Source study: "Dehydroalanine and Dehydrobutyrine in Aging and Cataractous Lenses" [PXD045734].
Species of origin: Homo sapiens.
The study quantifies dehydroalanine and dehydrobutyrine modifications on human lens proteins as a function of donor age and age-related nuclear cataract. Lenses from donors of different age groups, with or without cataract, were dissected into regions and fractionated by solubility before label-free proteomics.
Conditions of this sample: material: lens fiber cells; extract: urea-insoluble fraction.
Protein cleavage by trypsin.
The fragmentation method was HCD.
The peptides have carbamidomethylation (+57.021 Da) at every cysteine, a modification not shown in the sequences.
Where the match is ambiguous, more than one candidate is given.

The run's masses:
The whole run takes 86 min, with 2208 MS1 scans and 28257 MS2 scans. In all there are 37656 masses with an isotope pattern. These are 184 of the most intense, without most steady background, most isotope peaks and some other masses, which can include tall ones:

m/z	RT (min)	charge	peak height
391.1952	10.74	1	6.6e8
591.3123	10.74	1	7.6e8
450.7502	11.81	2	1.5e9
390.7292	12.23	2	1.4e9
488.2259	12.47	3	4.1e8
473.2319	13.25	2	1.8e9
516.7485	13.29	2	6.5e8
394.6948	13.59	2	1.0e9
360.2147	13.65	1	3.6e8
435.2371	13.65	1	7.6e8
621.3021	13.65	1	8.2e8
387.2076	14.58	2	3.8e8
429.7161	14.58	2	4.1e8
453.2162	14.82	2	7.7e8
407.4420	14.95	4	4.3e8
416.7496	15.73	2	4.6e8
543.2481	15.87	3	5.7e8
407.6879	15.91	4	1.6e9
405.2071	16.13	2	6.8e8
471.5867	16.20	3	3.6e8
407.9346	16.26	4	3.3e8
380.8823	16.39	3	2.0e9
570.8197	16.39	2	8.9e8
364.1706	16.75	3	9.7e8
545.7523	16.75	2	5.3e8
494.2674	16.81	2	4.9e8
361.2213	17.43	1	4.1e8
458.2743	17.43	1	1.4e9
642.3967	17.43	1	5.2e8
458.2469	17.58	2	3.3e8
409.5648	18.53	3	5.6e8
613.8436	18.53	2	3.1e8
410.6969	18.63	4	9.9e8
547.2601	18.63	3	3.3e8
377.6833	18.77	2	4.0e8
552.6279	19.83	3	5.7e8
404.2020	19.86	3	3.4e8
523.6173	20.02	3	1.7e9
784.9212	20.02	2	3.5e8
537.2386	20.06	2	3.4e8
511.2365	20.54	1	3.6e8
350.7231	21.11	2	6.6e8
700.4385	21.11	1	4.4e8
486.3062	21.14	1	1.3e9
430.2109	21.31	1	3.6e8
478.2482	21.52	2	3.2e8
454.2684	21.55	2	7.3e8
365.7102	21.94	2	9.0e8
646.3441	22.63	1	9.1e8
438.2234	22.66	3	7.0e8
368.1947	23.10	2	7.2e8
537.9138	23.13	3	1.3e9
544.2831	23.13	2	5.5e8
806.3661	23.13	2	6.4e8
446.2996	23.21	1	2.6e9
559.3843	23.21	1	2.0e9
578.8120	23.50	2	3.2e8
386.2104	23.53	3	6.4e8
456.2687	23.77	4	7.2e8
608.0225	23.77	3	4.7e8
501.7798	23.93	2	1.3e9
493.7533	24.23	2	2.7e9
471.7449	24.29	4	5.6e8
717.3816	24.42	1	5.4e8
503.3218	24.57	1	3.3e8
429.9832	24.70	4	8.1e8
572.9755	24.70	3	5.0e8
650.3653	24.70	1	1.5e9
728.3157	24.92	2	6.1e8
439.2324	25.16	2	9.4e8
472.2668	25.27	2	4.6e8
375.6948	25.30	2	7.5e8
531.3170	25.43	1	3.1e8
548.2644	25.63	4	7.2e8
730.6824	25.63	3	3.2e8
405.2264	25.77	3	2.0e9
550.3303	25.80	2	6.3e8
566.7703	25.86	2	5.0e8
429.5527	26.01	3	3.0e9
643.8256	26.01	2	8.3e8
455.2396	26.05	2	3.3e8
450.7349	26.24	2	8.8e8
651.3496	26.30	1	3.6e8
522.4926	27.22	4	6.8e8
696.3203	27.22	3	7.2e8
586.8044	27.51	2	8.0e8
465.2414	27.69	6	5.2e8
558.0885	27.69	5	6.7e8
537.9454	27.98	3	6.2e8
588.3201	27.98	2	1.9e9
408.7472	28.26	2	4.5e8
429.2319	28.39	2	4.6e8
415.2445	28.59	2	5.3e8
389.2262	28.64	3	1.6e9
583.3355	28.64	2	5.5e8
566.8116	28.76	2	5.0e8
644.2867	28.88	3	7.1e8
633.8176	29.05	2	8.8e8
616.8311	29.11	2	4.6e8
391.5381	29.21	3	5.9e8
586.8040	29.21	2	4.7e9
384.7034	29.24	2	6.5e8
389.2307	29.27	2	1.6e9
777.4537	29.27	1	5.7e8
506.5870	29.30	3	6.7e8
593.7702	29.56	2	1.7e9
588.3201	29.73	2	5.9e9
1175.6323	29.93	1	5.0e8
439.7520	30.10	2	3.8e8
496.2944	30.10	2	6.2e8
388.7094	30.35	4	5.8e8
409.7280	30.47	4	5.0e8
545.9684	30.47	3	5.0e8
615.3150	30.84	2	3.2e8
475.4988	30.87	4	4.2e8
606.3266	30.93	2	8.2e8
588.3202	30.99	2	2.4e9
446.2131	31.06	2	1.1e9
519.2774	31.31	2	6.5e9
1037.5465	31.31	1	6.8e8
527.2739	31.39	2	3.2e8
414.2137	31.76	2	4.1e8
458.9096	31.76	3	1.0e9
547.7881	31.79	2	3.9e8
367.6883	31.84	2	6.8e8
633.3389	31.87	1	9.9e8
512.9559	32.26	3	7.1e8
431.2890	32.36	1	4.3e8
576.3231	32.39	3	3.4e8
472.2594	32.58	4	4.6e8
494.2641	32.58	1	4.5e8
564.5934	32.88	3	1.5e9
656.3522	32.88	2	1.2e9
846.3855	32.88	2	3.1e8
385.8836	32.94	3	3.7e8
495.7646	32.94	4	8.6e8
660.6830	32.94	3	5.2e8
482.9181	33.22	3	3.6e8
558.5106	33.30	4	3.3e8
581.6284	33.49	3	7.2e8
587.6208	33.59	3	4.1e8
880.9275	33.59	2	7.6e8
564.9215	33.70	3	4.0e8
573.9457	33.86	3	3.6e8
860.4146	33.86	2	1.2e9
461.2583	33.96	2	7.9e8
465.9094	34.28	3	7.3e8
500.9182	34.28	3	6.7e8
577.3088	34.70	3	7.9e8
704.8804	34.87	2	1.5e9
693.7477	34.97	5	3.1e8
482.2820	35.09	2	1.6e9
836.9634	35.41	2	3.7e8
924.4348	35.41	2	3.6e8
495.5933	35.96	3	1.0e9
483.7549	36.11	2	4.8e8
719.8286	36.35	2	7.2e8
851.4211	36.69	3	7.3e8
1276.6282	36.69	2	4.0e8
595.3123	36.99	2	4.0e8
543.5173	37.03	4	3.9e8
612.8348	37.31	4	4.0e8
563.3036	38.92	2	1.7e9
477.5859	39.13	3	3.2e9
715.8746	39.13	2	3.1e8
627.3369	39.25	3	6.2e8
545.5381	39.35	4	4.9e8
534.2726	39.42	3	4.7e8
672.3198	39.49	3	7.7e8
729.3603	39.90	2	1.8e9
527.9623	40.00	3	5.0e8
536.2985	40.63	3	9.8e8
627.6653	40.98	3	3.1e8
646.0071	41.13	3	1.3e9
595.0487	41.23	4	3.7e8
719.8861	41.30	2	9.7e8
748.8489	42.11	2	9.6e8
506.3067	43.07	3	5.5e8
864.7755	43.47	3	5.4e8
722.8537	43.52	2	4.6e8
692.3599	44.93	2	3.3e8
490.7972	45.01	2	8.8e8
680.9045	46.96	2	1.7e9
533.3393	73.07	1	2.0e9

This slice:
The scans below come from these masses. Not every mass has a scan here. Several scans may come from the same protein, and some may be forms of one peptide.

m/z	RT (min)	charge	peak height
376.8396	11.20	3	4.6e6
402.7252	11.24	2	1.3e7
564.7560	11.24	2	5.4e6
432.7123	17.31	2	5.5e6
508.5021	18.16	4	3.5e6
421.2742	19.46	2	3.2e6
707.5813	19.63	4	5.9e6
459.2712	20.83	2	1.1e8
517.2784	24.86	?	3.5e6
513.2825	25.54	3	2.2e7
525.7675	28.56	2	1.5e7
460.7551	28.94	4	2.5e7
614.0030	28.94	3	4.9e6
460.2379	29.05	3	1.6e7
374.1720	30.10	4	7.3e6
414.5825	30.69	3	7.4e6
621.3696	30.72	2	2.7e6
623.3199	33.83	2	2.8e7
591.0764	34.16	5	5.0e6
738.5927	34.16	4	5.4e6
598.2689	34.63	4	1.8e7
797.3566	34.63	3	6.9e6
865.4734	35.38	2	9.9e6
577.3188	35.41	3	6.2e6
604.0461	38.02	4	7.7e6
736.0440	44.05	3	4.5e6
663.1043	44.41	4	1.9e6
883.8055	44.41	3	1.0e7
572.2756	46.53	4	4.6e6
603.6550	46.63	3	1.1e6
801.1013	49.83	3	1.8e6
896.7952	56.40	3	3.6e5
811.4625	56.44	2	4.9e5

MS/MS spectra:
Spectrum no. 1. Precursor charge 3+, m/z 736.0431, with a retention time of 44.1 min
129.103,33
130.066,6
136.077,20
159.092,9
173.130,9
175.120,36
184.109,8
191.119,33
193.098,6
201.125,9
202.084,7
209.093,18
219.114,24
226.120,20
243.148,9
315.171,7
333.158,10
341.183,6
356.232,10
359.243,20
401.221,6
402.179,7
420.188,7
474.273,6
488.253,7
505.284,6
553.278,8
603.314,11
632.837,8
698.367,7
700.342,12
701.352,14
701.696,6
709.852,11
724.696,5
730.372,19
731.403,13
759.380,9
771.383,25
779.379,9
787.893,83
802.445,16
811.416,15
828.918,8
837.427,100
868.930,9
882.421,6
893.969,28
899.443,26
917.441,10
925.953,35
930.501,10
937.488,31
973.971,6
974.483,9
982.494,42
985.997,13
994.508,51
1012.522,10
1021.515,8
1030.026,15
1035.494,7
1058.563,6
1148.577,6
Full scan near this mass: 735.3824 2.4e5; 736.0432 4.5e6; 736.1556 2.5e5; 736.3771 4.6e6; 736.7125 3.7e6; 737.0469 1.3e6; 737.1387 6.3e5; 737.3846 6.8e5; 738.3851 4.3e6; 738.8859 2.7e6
Fragment annotation: y1 175.120, y3 359.243, y4 474.273, y5 603.314, y6 731.403, y7 802.445, y8 930.501, y9 1058.563, y14^2 811.416, y15^2 868.930, y16^2 925.953, y17^2 982.494, b2 243.148, b3 356.232, y16-17^2 917.441, y17-17^2 973.971, b2-17 226.120, b6-17^2 341.183, parent-17^3 730.372
Candidates: {"NKLNDLEDALQQAKEDLAR with a sodium ion in place of a proton (+21.982 Da); the site is not settled": "90%"}
From: Keratin, type II cytoskeletal 1 (KRT1, P04264) (or a close relative), a common contaminant

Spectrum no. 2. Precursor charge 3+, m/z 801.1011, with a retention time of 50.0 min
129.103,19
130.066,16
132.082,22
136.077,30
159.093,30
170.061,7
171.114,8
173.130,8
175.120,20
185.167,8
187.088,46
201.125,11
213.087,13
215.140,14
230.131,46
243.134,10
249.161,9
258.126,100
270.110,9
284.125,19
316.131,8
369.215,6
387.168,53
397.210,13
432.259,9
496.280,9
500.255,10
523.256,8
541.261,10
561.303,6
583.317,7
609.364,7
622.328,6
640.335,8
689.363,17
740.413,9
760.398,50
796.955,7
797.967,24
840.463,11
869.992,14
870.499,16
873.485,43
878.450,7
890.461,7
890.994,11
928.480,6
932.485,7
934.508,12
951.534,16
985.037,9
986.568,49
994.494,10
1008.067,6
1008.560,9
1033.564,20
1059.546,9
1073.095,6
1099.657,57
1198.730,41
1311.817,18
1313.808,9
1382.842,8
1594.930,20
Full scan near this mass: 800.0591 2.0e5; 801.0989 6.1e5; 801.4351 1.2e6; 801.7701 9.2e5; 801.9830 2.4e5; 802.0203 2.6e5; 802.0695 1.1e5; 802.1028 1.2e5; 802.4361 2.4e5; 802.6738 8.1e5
Fragment annotation: y1 175.120, y3 432.259, y4 561.303, y5 689.363, y6 760.398, y7 873.485, y8 986.568, y9 1099.657, y10 1198.730, y11 1311.817, y12 1382.842, y14 1594.930, y14^2 797.967, y16^2 869.992, y17^2 951.534, y18^2 1008.067, b2 258.126, b3 387.168, b4 500.255, a2 230.131, int(PN[Deamidated]) 213.087, int(EL-28) 215.140, int(EL) 243.134, int(PN[Deamidated]A) 284.125, int(WE) 316.131, int(PN[Deamidated]AL) 397.210, int(PN[Deamidated]ALV) 496.280, int(PN[Deamidated]ALVL) 609.364, immonium Y 136.077, immonium W 159.093, y16^2 iso1 870.499, y18^2 iso1 1008.560
Candidates: {"AWELYGSPN[Deamidated]ALVLLIAQEKER": "95%"}
From: Glutathione synthetase (GSS, P48637)

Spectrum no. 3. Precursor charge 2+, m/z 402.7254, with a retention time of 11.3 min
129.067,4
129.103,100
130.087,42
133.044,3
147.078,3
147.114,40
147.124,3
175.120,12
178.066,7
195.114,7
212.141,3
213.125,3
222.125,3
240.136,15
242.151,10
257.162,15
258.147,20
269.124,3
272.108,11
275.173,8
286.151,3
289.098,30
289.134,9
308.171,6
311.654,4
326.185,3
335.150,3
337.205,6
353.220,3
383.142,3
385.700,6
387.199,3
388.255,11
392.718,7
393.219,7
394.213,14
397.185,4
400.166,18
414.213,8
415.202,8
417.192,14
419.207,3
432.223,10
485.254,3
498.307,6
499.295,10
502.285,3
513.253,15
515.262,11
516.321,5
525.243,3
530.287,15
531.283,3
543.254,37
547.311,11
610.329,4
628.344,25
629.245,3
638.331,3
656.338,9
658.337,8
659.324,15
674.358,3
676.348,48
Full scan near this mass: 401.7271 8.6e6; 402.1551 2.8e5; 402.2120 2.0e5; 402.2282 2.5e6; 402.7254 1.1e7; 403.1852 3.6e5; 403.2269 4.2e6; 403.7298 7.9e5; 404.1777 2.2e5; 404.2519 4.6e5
Fragment annotation: y1 147.114, y3 275.173, y4 388.255, y5 516.321, y6 676.348, b2 289.134, b3 417.192, b6 658.337, y1-18 129.103, y1-17 130.087, y3-18 257.162, y3-17 258.147, y5-17 499.295, y6-17 659.324, b2-17 272.108, b3-17 400.166, b4-17 513.253, parent-17^2 394.213, int(IAG) 242.151, immonium C(cam) 133.044
Candidates: {"KCQIAGK": "65%", "KCIQAGK": "5%"}

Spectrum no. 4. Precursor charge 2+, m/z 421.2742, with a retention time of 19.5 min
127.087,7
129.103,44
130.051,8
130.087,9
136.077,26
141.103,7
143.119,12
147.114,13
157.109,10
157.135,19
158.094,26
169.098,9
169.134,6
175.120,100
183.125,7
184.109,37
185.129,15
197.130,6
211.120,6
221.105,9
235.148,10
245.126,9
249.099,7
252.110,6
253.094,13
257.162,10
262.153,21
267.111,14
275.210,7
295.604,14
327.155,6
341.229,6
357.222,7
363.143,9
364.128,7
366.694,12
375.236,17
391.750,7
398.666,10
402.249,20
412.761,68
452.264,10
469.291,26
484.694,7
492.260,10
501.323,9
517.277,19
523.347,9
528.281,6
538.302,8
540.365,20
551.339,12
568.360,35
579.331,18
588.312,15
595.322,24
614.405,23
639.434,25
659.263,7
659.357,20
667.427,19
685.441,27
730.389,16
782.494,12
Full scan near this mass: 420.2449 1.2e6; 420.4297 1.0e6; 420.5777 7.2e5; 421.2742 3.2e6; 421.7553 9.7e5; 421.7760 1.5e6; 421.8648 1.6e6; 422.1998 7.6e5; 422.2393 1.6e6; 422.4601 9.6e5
Fragment annotation: y1 175.120, y4 501.323, y5 614.405, y6 685.441, b3 341.229, b4 469.291, b4^2 235.148, b5 568.360, b6 667.427, y1-18 157.109, y1-17 158.094, y2-17 257.162, b2-17 211.120, b4-17 452.264, b5-17 551.339, a5 540.365, a6 639.434, parent-17^2 412.761
Candidates: {"RALQVVR": "99%"}
From: Cystatin-C (CST3, P01034) (or a close relative)

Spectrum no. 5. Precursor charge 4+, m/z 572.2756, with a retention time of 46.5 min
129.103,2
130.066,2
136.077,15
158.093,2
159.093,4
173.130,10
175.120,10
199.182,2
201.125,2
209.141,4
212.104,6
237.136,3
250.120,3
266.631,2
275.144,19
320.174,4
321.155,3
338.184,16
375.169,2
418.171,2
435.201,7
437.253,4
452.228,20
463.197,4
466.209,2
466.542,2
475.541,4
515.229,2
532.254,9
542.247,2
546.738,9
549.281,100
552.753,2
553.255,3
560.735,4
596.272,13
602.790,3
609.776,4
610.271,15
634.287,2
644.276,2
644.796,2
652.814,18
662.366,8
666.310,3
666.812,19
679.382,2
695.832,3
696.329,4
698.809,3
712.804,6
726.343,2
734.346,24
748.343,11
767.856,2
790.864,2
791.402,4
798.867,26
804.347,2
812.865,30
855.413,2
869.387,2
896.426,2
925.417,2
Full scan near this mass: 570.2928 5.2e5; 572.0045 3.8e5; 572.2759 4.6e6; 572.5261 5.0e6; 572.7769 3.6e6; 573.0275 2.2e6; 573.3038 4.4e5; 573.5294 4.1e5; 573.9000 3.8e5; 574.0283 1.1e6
Fragment annotation: no ion series assigned
Candidates: no peptide assigned

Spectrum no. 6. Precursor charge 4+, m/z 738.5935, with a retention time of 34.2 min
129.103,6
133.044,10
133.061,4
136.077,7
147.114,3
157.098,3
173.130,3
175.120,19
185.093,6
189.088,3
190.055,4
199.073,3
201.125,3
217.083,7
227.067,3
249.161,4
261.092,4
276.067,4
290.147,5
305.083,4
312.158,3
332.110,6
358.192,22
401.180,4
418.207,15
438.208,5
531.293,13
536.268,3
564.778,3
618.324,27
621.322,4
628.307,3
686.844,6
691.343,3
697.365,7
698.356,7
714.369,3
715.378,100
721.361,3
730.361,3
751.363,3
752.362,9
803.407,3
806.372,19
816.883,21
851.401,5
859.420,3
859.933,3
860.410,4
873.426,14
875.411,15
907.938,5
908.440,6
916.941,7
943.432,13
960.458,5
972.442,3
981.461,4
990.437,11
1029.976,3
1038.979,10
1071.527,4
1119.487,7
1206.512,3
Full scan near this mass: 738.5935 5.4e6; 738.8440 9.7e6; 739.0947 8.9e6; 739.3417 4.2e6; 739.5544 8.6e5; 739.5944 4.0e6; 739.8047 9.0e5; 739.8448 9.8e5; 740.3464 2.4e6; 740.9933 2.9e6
Fragment annotation: y1 175.120, y2 290.147, y3 418.207, y4 531.293, y5 618.324, y6 715.378, y6^2 358.192, y7 875.411, y7^2 438.208, y8 990.437, y9 1119.487, y10 1206.512, b5 691.343, b6 806.372, b7 943.432, b8 1071.527, b8^2 536.268, b9^2 564.778, b10^2 621.322, b11^2 686.844, b12^2 752.362, b13^2 816.883, b14^2 873.426, b15^2 916.941, b16^2 981.461, b17^2 1038.979, y3-17 401.180, y6-18 697.365, y6-17 698.356, b15-18^2 907.938, b17-18^2 1029.976, a2 249.161, int(PS-28) 157.098, int(LS-28) 173.130, int(PS) 185.093, int(SE-28) 189.088, int(SE-18) 199.073, int(LS) 201.125, int(SE) 217.083, int(ME) 261.092, int(DC) 276.067, int(SED) 332.110, immonium C(cam) 133.044, immonium Y 136.077, b15-18^2 iso1 908.440
Candidates: {"LYEREDHKGLMMELSEDCPSIQDR": "99%"}
From: Gamma-crystallin C (CRYGC, P07315)

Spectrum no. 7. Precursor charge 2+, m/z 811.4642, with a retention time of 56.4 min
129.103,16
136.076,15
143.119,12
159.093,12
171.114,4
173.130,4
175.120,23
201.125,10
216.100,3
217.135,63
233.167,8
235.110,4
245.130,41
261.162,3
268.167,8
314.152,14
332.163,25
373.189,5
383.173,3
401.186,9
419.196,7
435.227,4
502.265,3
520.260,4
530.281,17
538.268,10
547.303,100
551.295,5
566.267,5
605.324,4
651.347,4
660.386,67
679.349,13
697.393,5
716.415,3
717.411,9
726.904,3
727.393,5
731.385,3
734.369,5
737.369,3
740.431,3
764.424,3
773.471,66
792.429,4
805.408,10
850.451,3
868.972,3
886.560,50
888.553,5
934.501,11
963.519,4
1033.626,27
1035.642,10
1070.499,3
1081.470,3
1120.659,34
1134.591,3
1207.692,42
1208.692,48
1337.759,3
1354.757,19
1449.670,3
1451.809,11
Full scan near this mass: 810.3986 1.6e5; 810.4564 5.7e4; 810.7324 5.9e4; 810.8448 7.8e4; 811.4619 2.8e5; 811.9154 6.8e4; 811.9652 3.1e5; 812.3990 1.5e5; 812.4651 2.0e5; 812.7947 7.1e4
Fragment annotation: y1 175.120, y4 547.303, y5 660.386, y6 773.471, y7 886.560, y8 1033.626, y9 1120.659, y10 1207.692, y11 1354.757, y12 1451.809, b2 171.114, b3 268.167, b5 502.265, y4-17 530.281, y12-18^2 717.411, a2 143.119, int(PF-28) 217.135, int(FL-28) 233.167, int(FS) 235.110, int(PF) 245.130, int(FL) 261.162, int(PFS-18) 314.152, int(PFS) 332.163, int(PFQ) 373.189, int(PFSS) 419.196, int(SSFL) 435.227, int(PFSSF) 566.267, int(PFSSFL) 679.349, y10 iso1 1208.692
Candidates: {"GLPFSSFLILPFQR": "99%"}
From: Ephexin-1 (NGEF, Q8N5V2)

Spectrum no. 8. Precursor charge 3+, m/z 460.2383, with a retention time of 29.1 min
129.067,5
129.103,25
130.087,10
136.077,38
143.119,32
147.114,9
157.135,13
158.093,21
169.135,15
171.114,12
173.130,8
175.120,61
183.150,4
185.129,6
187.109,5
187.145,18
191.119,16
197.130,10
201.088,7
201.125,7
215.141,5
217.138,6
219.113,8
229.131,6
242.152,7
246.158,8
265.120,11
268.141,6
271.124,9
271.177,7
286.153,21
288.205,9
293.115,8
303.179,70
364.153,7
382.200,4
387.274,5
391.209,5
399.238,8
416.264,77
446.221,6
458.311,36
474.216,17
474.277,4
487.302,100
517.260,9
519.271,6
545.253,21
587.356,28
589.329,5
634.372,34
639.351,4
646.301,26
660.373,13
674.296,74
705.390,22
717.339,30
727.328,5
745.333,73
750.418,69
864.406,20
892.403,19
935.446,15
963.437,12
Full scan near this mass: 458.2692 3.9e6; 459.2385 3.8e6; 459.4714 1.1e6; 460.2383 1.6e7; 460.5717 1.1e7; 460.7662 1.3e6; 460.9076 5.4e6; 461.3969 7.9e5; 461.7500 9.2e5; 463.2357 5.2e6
Fragment annotation: y1 175.120, y2 246.158, y3 303.179, y4 416.264, y5 487.302, y6 634.372, b4 474.216, b5 545.253, b6 674.296, b7 745.333, b8 892.403, b9 963.437, y1-17 158.093, y2-17 229.131, y3-17 286.153, y4-17 399.238, b2-17 271.124, b7-18 727.328, a4 446.221, a5 517.260, a6 646.301, a7 717.339, a8 864.406, a9 935.446, int(GA) 129.067, int(IG-28) 143.119, int(AI-28) 157.135, int(IG) 171.114, int(AI) 185.129, int(AF-28) 191.119, int(EA) 201.088, int(AF) 219.113, int(AIG) 242.152
Candidates: {"MRGEAEAFAIGAR": "99%"}
From: Flotillin-1 (FLOT1, O75955)

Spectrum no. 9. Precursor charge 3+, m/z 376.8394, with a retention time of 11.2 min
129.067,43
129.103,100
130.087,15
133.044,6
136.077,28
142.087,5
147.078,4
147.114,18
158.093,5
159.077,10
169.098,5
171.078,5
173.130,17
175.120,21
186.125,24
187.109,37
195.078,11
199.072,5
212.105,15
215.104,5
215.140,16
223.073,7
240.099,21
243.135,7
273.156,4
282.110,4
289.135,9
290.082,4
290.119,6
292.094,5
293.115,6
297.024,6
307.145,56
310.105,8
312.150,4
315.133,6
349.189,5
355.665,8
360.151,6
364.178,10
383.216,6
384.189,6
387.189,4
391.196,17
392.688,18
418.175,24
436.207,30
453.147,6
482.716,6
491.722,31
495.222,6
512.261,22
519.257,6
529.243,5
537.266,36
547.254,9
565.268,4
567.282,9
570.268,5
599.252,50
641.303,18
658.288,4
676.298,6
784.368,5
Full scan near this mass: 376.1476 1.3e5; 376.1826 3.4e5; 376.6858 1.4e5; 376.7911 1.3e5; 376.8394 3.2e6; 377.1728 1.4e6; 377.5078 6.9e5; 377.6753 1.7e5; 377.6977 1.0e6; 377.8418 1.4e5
Fragment annotation: y1 147.114, y2 307.145, y4 599.252, y5^2 364.178, y6 784.368, y6^2 392.688, y7^2 436.207, y1-18 129.103, y1-17 130.087, y2-18 289.135, y2-17 290.119, y3-18 418.175, y5-17^2 355.665, y8-17^2 491.722, b2-18 240.099, b6-17 676.298, int(SGK) 273.156, int(GKY) 349.189, int(YEC) 453.147, immonium C(cam) 133.044, immonium Y 136.077
Candidates: {"EQSGKYECK": "99%"}
From: Limbic system-associated membrane protein (LSAMP, Q13449)

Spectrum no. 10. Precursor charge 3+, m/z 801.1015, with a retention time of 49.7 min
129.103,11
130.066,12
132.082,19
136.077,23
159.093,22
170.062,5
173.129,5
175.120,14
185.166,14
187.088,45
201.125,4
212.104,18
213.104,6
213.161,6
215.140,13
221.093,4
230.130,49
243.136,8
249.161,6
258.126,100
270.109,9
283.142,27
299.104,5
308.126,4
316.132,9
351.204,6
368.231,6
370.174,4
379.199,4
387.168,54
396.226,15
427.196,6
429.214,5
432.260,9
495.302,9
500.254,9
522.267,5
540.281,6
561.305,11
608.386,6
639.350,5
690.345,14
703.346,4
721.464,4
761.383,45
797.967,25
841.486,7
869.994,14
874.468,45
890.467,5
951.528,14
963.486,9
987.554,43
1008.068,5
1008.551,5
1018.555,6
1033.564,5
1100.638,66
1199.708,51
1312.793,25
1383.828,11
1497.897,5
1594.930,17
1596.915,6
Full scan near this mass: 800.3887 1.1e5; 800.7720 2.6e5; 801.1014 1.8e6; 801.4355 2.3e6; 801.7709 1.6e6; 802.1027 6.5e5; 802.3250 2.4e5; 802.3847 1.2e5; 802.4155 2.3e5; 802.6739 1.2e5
Same precursor as scan 2 and at about the same time. A modification may sit on another residue here, which would move the fragments between the two sites. Recurring here: that scan's y1, y3, y4, y14, y14^2, y16^2, y17^2 and y18^2.
Fragment annotation: y1 175.120, y3 432.260, y4 561.305, y5 690.345, y6 761.383, y7 874.468, y8 987.554, y9 1100.638, y10 1199.708, y11 1312.793, y12 1383.828, y14 1594.930, y14^2 797.967, y15^2 841.486, y16^2 869.994, y17^2 951.528, y18^2 1008.068, b2 258.126, b3 387.168, b4 500.254, a2 230.130, int(LV-28) 185.166, int(PN) 212.104, int(LV) 213.161, int(EL-28) 215.140, int(YG) 221.093, int(EL) 243.136, int(PNA) 283.142, int(YGS) 308.126, int(WE) 316.132, int(SPNA) 370.174, int(PNAL) 396.226, int(WEL) 429.214, immonium Y 136.077, immonium W 159.093
Candidates: {"AWELYGSPNALVLLIAQ[Deamidated]EKER": "99%"}
From: Glutathione synthetase (GSS, P48637)

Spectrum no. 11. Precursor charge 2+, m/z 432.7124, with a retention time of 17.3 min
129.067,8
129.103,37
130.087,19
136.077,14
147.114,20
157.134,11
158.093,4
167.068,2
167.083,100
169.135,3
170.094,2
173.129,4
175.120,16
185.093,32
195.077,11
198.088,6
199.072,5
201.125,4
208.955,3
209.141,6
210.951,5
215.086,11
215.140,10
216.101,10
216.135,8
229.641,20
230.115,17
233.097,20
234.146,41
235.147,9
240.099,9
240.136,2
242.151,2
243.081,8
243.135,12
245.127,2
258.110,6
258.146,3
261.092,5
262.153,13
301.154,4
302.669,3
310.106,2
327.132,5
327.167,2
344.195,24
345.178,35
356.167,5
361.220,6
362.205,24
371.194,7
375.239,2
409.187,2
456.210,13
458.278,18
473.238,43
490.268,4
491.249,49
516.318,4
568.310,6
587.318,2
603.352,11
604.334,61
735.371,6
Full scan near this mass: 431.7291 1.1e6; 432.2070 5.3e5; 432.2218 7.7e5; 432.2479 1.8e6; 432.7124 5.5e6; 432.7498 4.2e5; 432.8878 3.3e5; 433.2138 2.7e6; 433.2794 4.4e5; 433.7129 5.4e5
Fragment annotation: y1 147.114, y2 234.146, y3 362.205, y4 491.249, y5 604.334, y5^2 302.669, y6 735.371, b2 261.092, y1-18 129.103, y1-17 130.087, y2-18 216.135, y3-18 344.195, y3-17 345.178, y4-18 473.238, b2-18 243.081, b3-18 356.167, a2 233.097, int(QS-18) 198.088, int(LQ[Deamidated]-28) 215.140, int(QS) 216.101, int(Q[Deamidated]Q-28) 230.115, int(LQ[Deamidated]) 243.135, int(Q[Deamidated]Q) 258.110, int(LQ[Deamidated]Q) 371.194
Candidates: {"EMLQ[Deamidated]QSK": "99%"}
From: Heat shock protein HSP 90-alpha (HSP90AA1, P07900) (or a close relative)

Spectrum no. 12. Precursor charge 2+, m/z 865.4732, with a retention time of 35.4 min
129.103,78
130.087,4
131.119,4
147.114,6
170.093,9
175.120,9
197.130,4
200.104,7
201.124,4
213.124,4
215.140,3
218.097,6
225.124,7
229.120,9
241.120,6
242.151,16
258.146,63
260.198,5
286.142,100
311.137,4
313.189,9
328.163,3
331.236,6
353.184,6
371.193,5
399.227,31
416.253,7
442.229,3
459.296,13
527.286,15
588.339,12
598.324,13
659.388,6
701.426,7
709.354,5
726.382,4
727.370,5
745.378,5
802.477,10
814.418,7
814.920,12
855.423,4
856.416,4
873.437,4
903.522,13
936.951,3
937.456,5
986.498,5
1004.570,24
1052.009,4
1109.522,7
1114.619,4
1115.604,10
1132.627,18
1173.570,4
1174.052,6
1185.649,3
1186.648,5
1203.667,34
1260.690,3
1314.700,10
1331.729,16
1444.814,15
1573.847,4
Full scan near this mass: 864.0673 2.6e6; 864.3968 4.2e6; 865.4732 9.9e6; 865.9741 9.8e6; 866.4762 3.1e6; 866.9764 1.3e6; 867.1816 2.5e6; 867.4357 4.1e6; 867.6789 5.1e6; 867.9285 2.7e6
Fragment annotation: y1 147.114, y8 1004.570, y9 1132.627, y10 1203.667, y11 1331.729, y12 1444.814, b2 229.120, b3 286.142, b4 399.227, b5 527.286, b6 598.324, b7 726.382, y1-18 129.103, y1-17 130.087, y9-17 1115.604, y10-17 1186.648, y11-17 1314.700, b7-17 709.354, a2 201.124, a3 258.146, int(QA) 200.104, int(LQ) 242.151, int(LQA) 313.189, int(QAQ) 328.163
Candidates: {"VEGLQAQALYPWRAK": "90%"}
From: Intersectin-1 (ITSN1, Q15811)

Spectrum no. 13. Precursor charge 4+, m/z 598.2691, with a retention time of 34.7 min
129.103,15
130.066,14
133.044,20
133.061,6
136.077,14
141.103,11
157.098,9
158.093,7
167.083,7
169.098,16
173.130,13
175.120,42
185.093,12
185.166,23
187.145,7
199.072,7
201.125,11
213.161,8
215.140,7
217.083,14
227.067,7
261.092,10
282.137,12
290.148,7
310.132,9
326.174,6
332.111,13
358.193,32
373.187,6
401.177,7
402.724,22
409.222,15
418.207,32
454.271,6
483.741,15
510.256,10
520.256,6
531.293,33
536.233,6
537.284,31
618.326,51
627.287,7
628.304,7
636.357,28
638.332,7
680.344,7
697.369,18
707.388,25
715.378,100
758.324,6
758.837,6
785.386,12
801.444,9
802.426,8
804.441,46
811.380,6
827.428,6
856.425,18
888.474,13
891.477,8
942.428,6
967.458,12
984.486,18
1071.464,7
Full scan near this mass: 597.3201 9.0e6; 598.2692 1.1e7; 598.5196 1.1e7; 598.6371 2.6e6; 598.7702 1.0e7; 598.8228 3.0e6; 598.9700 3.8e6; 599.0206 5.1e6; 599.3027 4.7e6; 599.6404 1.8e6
Compared with scan 6, this peptide measures about 561.30 Da lighter. Shared peaks include that scan's y1, y2, y3, y4, y5, y6 and y6^2. Moved by the same mass, divided by the ion's charge: scan 6's b13^2 to 536.233 (b9^2 here), b17^2 to 758.324 (b13^2 here).
Fragment annotation: y1 175.120, y2 290.148, y3 418.207, y4 531.293, y5 618.326, y6 715.378, y6^2 358.193, b6 680.344, b7 811.380, b8 942.428, b9 1071.464, b9^2 536.233, b13^2 758.324, y1-17 158.093, y3-17 401.177, y6-18 697.369, b2-18 227.067, b11-18^2 627.287, a2 217.083, int(PS-28) 157.098, int(PS-18) 167.083, int(LS-28) 173.130, int(PS) 185.093, int(LS) 201.125, int(ME) 261.092, int(SED) 332.111, immonium C(cam) 133.044
Candidates: {"EDHKGLMMELSEDCPSIQDR": "99%"}
From: Gamma-crystallin C (CRYGC, P07315)

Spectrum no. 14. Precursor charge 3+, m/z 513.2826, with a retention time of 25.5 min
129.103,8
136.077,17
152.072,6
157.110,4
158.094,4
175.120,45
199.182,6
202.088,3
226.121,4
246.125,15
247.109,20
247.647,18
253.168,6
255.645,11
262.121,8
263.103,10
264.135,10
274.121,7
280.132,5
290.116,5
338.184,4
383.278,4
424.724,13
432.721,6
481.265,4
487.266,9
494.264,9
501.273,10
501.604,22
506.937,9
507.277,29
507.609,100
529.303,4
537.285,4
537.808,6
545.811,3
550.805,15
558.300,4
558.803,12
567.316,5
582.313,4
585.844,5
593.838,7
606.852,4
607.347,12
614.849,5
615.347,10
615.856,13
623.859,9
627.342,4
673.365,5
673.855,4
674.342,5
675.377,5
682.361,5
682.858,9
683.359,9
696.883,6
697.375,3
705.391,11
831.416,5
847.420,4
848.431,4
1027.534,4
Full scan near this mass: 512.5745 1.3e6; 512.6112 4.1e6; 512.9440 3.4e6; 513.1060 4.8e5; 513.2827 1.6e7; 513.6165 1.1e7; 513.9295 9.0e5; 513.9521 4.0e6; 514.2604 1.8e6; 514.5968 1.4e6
Fragment annotation: no ion series assigned
Candidates: no reliable match

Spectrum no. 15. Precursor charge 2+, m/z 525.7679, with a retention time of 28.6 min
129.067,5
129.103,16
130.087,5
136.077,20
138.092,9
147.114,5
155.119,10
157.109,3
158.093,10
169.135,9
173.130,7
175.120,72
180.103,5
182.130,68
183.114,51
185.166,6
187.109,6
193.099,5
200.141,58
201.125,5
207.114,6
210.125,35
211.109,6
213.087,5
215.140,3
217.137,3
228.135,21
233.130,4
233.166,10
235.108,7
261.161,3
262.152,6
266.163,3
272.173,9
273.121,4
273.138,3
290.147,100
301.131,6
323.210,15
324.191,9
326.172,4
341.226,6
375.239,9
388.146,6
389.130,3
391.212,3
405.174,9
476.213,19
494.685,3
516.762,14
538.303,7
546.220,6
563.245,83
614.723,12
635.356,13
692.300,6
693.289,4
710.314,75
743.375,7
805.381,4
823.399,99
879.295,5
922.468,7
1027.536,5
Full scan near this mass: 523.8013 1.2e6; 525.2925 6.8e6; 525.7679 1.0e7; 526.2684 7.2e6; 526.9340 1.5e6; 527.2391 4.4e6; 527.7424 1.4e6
Fragment annotation: y1 175.120, y2 290.147, y3 405.174, y4 476.213, y5 563.245, y6 710.314, y7 823.399, y8 922.468, b2 228.135, y1-18 157.109, y1-17 158.093, y2-17 273.121, y3-17 388.146, y5-17 546.220, y6-18 692.300, y6-17 693.289, y7-18 805.381, b2-18 210.125, b2-17 211.109, b3-18 323.210, b3-17 324.191, b7-18 743.375, a2 200.141, parent-18^2 516.762, int(FS-28) 207.114, int(LF-28) 233.166, int(FS) 235.108, int(LF) 261.161, int(SADD) 389.130
Candidates: {"QVLFSADDR": "99%"}
From: Fructose-bisphosphate aldolase C (ALDOC, P09972)
Probable co-eluting peptide: HYECSSDHPNLQPYLSR [z=4] - y2 262.152, b2 301.131, y3 375.239, y4 538.303, y5 635.356, b7 879.295

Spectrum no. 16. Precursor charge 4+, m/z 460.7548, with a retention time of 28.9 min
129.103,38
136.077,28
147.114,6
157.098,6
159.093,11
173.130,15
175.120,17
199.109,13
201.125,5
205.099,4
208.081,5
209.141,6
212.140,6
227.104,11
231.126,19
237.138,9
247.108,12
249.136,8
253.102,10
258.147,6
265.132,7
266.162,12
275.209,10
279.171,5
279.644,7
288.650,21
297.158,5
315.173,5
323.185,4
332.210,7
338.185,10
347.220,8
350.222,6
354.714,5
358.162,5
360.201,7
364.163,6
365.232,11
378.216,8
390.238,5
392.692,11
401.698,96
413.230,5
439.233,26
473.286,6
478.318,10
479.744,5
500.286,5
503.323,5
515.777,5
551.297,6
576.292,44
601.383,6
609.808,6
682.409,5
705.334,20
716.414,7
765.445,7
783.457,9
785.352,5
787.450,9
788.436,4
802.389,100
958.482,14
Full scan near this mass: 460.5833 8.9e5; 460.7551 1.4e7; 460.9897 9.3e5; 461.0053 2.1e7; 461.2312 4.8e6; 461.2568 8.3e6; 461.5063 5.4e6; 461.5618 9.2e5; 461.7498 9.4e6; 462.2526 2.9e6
Fragment annotation: y1 175.120, y2 338.185, y3 439.233, y4 576.292, y4^2 288.650, y5 705.334, y6 802.389, y6^2 401.698, y8 958.482, y8^2 479.744, b2 266.162, b3 365.232, b4 478.318, b6 682.409, b7 783.457, y4-18^2 279.644, y6-18^2 392.692, b2-17 249.136, b3-18 347.220, b7-18 765.445, int(VG-28) 129.103, int(VG) 157.098, int(TV-28) 173.130, int(PE-28) 199.109, int(TV) 201.125, int(FG) 205.099, int(HV-28) 209.141, int(PE) 227.104, int(HV) 237.138, int(GTV) 258.147, int(HVL) 350.222, int(PEH) 364.163, immonium Y 136.077
Candidates: {"KHVLFGTVGVPEHTYR": "99%"}
From: Thy-1 membrane glycoprotein (THY1, P04216)

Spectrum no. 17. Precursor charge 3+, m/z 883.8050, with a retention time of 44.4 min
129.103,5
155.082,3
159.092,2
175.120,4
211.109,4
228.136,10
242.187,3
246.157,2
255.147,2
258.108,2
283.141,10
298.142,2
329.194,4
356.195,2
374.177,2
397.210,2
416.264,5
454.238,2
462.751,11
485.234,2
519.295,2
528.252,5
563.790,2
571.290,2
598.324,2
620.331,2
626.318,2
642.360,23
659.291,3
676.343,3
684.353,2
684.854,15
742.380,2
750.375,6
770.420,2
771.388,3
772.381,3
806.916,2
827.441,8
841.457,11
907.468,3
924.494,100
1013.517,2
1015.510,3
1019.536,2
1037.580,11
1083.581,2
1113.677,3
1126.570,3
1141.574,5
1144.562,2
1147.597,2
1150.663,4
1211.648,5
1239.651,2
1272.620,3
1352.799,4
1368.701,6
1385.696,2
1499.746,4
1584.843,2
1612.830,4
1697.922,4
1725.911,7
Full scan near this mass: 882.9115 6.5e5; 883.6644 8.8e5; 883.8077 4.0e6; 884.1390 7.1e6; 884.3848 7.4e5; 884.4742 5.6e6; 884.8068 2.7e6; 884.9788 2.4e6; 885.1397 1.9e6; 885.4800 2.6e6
Fragment annotation: y1 175.120, y2 246.157, y4 416.264, y6 642.360, y7 770.420, y8 827.441, y9 924.494, y9^2 462.751, y10 1037.580, y10^2 519.295, y11 1150.663, y22^2 1211.648, b2 228.136, b3 356.195, b4 485.234, b5 598.324, b7 841.457, b10 1126.570, b10^2 563.790, b11 1239.651, b11^2 620.331, b12 1368.701, b12^2 684.854, b13 1499.746, b13^2 750.375, b14 1612.830, b14^2 806.916, b15 1725.911, y9-17 907.468, y9-17^2 454.238, b2-17 211.109, b12-17^2 676.343, a15 1697.922, int(PG) 155.082, int(QE) 258.108, int(PGQ) 283.141, int(PEA) 298.142, int(MLE) 374.177, int(PEAV) 397.210, int(PGMLE) 528.252, int(PGMLEM) 659.291
Candidates: {"VQQELSRPGMLEMLLPGQPEAVAR": "99%"}
From: Glutathione synthetase (GSS, P48637)

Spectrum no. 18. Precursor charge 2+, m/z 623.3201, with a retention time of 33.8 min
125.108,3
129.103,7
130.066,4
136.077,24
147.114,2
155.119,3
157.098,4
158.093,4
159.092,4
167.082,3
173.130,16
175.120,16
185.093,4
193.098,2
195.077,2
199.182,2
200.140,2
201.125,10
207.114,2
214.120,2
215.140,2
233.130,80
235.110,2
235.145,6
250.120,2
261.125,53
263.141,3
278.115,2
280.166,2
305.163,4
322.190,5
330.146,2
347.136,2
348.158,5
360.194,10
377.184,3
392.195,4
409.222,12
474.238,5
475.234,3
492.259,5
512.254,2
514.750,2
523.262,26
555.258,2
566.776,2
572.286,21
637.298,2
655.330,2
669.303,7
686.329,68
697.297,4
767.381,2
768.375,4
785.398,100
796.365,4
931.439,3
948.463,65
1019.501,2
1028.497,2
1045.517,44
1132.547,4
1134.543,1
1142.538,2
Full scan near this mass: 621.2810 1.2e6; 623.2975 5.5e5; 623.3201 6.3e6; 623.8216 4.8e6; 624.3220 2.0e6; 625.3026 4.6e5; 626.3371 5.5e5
Fragment annotation: y1 175.120, y2 322.190, y3 409.222, y4 572.286, y5 686.329, y6 785.398, y7 948.463, y8 1045.517, y8^2 523.262, y9 1132.547, y9^2 566.776, b2 201.125, y1-17 158.093, y2-17 305.163, y3-17 392.195, y4-17 555.258, y5-17 669.303, y6-18 767.381, y6-17 768.375, y7-17 931.439, y8-17 1028.497, y8-17^2 514.750, b3-18 280.166, a2 173.130, int(SP-28) 157.098, int(SP-18) 167.082, int(SP) 185.093, int(SF-28) 207.114, int(VN) 214.120, int(PY-28) 233.130, int(SF) 235.110, int(YV-28) 235.145, int(NY-28) 250.120, int(PY) 261.125, int(YV) 263.141, int(NY) 278.115, int(SPY-18) 330.146, int(SPY) 348.158, int(PYV) 360.194, int(YVN) 377.184, int(PYVN) 474.238, int(PYVNY) 637.298, immonium Y 136.077
Candidates: {"LSPYVNYSFR": "99%"}
From: Neuronal cell adhesion molecule (NRCAM, Q92823)

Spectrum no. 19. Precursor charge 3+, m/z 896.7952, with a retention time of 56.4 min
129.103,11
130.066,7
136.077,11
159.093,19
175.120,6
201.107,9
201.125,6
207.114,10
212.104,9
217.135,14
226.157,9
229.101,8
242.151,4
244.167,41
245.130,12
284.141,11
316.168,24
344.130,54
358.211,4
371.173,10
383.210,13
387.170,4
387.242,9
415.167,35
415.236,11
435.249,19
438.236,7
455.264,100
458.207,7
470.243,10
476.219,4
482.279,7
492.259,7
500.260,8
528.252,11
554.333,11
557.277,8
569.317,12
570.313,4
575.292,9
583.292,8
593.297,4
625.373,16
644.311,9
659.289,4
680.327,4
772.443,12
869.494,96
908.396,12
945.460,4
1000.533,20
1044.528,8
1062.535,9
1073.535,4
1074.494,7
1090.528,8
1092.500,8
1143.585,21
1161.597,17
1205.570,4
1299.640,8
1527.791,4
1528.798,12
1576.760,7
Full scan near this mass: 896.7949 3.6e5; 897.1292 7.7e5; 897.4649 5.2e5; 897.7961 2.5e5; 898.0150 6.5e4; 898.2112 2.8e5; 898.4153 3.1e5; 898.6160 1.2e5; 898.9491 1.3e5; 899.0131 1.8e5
Fragment annotation: y2 244.167, y3 358.211, y4 455.264, y5 554.333, y6 625.373, y7 772.443, y8 869.494, y8^2 435.249, y9 1000.533, y14 1527.791, b6 593.297, b7 680.327, b10 1062.535, b11 1161.597, y1-18 129.103, y2-18 226.157, y4-17 438.236, y9-17^2 492.259, b5-18 476.219, b6-18 575.292, b9-18 945.460, b10-18 1044.528, b11-18 1143.585, a2 207.114, int(PM-28) 201.107, int(TV) 201.125, int(PN) 212.104, int(PF-28) 217.135, int(PM) 229.101, int(PF) 245.130, int(PW) 284.141, int(PFA) 316.168, int(PMD) 344.130, int(SPW) 371.173, int(PWV) 383.210, int(PMDA) 415.167, int(PFAV) 415.236, int(VSPW) 470.243, int(PWVV) 482.279, int(PMDAL) 528.252, int(PMDALM) 659.289, immonium W 159.093
Candidates: {"SFGTTVSPWVVPMDALMPFAVPNPK": "99%"}
From: Fumarylacetoacetase (FAH, P16930)

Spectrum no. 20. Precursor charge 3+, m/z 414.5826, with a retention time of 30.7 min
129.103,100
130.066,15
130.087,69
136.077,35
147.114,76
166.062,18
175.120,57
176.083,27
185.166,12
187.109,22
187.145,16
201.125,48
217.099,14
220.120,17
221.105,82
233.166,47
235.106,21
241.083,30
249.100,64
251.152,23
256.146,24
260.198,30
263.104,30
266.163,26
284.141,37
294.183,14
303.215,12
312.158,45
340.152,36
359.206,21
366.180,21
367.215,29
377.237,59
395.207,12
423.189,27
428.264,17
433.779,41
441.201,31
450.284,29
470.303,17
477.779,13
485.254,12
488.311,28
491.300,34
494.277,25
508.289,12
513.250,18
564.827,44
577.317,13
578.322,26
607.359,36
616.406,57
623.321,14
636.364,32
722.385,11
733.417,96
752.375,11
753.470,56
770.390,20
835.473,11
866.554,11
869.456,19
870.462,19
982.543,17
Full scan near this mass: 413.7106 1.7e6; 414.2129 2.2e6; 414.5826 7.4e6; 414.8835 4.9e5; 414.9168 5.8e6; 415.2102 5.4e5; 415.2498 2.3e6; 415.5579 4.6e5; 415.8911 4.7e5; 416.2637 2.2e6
Fragment annotation: y1 147.114, y2 260.198, y4 488.311, y5 616.406, y6 753.470, y6^2 377.237, y7 866.554, y7^2 433.779, y9^2 564.827, b8 982.543, y1-18 129.103, y1-17 130.087, y4-18 470.303, a2 233.166, int(DIH) 366.180, int(HKQ[Deamidated]) 395.207, int(DIHK) 494.277, int(IHKQ[Deamidated]) 508.289, int(FDIH) 513.250
Candidates: {"LFDIHKQ[Deamidated]VLK": "95%"}
From: Glutathione synthetase (GSS, P48637)

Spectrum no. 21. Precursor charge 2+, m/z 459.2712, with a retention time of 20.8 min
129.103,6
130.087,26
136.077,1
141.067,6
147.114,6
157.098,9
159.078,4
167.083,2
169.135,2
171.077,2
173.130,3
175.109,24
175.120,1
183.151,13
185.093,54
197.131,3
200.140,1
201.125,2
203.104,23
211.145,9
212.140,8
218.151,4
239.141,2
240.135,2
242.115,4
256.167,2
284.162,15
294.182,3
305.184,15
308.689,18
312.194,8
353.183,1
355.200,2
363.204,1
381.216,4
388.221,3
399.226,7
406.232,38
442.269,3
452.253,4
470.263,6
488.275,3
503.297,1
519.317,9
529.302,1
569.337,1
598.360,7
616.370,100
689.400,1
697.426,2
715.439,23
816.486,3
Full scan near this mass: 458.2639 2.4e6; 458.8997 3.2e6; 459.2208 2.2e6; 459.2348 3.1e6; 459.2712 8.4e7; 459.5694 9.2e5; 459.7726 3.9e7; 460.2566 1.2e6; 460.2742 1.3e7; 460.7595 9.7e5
Fragment annotation: no ion series assigned
Candidates: none found

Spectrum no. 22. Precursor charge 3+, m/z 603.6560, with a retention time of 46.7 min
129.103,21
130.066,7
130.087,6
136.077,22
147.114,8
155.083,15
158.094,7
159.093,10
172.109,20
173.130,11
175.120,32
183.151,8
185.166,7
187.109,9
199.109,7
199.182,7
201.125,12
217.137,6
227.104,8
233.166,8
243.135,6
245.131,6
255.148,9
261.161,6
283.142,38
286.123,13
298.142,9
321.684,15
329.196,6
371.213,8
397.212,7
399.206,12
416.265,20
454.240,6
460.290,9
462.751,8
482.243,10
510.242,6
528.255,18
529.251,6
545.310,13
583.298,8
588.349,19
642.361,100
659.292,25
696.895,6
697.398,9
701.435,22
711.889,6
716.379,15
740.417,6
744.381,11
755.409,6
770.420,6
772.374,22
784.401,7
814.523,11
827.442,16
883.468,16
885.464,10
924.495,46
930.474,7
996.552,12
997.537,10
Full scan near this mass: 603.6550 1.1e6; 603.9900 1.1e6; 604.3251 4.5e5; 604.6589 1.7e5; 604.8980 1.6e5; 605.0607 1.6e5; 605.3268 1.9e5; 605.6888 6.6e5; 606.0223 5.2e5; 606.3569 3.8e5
Compared with scan 17, the neutral mass is about 840.45 Da lighter. Shared peaks include scan 17's y1, y4, y6, y7, y8, y9 and y9^2. Shifted by that mass: scan 17's b10 to 286.123 (b3 here), b11 to 399.206 (b4 here), b12 to 528.255 (b5 here), b13 to 659.292 (b6 here), b14 to 772.374 (b7 here).
Fragment annotation: y1 175.120, y4 416.265, y5 545.310, y6 642.361, y6^2 321.684, y7 770.420, y8 827.442, y9 924.495, y9^2 462.751, b2 155.083, b3 286.123, b4 399.206, b5 528.255, b6 659.292, b7 772.374, b8 885.464, y1-17 158.094, y9-17^2 454.240, b5-18 510.242, a4 371.213, a7 744.381, int(PE-28) 199.109, int(PE) 227.104, int(LE) 243.135, int(PGQ) 283.142, int(PEA) 298.142, int(PEAV) 397.212
Candidates: {"PGMLEMLLPGQPEAVAR": "99%"}
From: Glutathione synthetase (GSS, P48637)

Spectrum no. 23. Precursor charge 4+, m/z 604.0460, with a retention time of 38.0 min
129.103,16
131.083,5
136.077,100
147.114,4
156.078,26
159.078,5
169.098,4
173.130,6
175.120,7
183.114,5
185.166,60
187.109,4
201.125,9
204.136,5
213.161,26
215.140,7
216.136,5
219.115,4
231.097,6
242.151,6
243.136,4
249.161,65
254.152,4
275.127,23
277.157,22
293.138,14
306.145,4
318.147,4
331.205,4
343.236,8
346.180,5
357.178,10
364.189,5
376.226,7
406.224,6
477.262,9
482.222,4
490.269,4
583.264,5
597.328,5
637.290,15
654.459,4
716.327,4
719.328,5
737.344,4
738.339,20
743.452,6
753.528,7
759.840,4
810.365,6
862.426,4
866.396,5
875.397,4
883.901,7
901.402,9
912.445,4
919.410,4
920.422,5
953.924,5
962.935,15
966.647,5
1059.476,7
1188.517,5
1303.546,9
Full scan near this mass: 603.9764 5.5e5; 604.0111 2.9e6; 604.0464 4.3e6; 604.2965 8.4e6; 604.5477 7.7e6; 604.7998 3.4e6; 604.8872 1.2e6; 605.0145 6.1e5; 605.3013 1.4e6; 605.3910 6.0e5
Fragment annotation: y1 156.078, y2 293.138, y3 406.224, y3^3 136.077, y4 477.262, y5 637.290, y6 738.339, y7 901.402, y9 1059.476, y10 1188.517, y11 1303.546, y12^2 716.327, y13^2 759.840, y14^2 810.365, y15^2 883.901, y16^2 919.410, y17^2 962.935, b2 213.161, b3 376.226, y2-18 275.127, y17-18^2 953.924, a2 185.166, int(SA-28) 131.083, int(SA) 159.078, int(LS-28) 173.130, int(LS-18) 183.114, int(LS) 201.125, int(SK) 216.136, int(AF) 219.115, int(LY-28) 249.161, int(LY) 277.157, int(SAF) 306.145, int(YLS-18) 346.180, int(YLS) 364.189, int(CALH) 482.222
Candidates: {"VLYLSAFTSKDEGTYTCALHH": "99%"}
From: Thy-1 membrane glycoprotein (THY1, P04216)

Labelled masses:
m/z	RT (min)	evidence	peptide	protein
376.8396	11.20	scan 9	EQSGKYECK	LSAMP
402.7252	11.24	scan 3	KCQIAGK (uncertain)	-
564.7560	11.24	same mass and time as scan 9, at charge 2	EQSGKYECK	LSAMP
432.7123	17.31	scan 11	EMLQ[Deamidated]QSK	HSP90AA1 (or a close relative)
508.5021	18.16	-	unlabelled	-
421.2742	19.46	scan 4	RALQVVR	CST3 (or a close relative)
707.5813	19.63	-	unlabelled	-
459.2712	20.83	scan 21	unlabelled	-
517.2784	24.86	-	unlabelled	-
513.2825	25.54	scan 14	unlabelled	-
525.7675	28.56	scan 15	QVLFSADDR	ALDOC
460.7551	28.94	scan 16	KHVLFGTVGVPEHTYR	THY1
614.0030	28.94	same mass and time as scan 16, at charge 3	KHVLFGTVGVPEHTYR	THY1
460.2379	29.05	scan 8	MRGEAEAFAIGAR	FLOT1
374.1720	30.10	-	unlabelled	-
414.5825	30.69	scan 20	LFDIHKQ[Deamidated]VLK	GSS
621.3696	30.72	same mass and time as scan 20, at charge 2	LFDIHKQ[Deamidated]VLK	GSS
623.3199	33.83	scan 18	LSPYVNYSFR	NRCAM
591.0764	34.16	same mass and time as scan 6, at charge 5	LYEREDHKGLMMELSEDCPSIQDR	CRYGC
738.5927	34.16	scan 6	LYEREDHKGLMMELSEDCPSIQDR	CRYGC
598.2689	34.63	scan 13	EDHKGLMMELSEDCPSIQDR	CRYGC
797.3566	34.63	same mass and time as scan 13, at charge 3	EDHKGLMMELSEDCPSIQDR	CRYGC
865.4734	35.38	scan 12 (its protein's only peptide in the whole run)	VEGLQAQALYPWRAK	ITSN1 (rests on one peptide)
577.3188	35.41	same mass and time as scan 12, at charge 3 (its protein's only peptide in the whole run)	VEGLQAQALYPWRAK	ITSN1 (rests on one peptide)
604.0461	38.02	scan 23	VLYLSAFTSKDEGTYTCALHH	THY1
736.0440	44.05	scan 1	NKLNDLEDALQQAKEDLAR + a sodium ion in place of a proton (+21.982 Da) (site open)	KRT1 (or a close relative), a contaminant
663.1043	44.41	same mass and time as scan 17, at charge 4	VQQELSRPGMLEMLLPGQPEAVAR	GSS
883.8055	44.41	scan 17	VQQELSRPGMLEMLLPGQPEAVAR	GSS
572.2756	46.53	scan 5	unlabelled	-
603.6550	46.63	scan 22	PGMLEMLLPGQPEAVAR	GSS
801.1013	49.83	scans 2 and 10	AWELYGSPNALVLLIAQ[Deamidated]EKER	GSS
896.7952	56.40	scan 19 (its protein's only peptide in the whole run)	SFGTTVSPWVVPMDALMPFAVPNPK	FAH (rests on one peptide)
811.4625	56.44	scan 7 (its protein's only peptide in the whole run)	GLPFSSFLILPFQR	NGEF (rests on one peptide)

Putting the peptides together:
- Scans 2, 10, 17, 20 and 22: 4 peptides of Glutathione synthetase (GSS, P48637). These scans cover residues 103-112, 195-215 and 307-330 of its 474 residues.
- Scans 6 and 13: 2 peptides of Gamma-crystallin C (CRYGC, P07315). These scans cover residues 92-115 of its 174 residues.
- Scans 16 and 23: 2 peptides of Thy-1 membrane glycoprotein (THY1, P04216). These scans cover residues 60-75 and 88-108 of its 161 residues.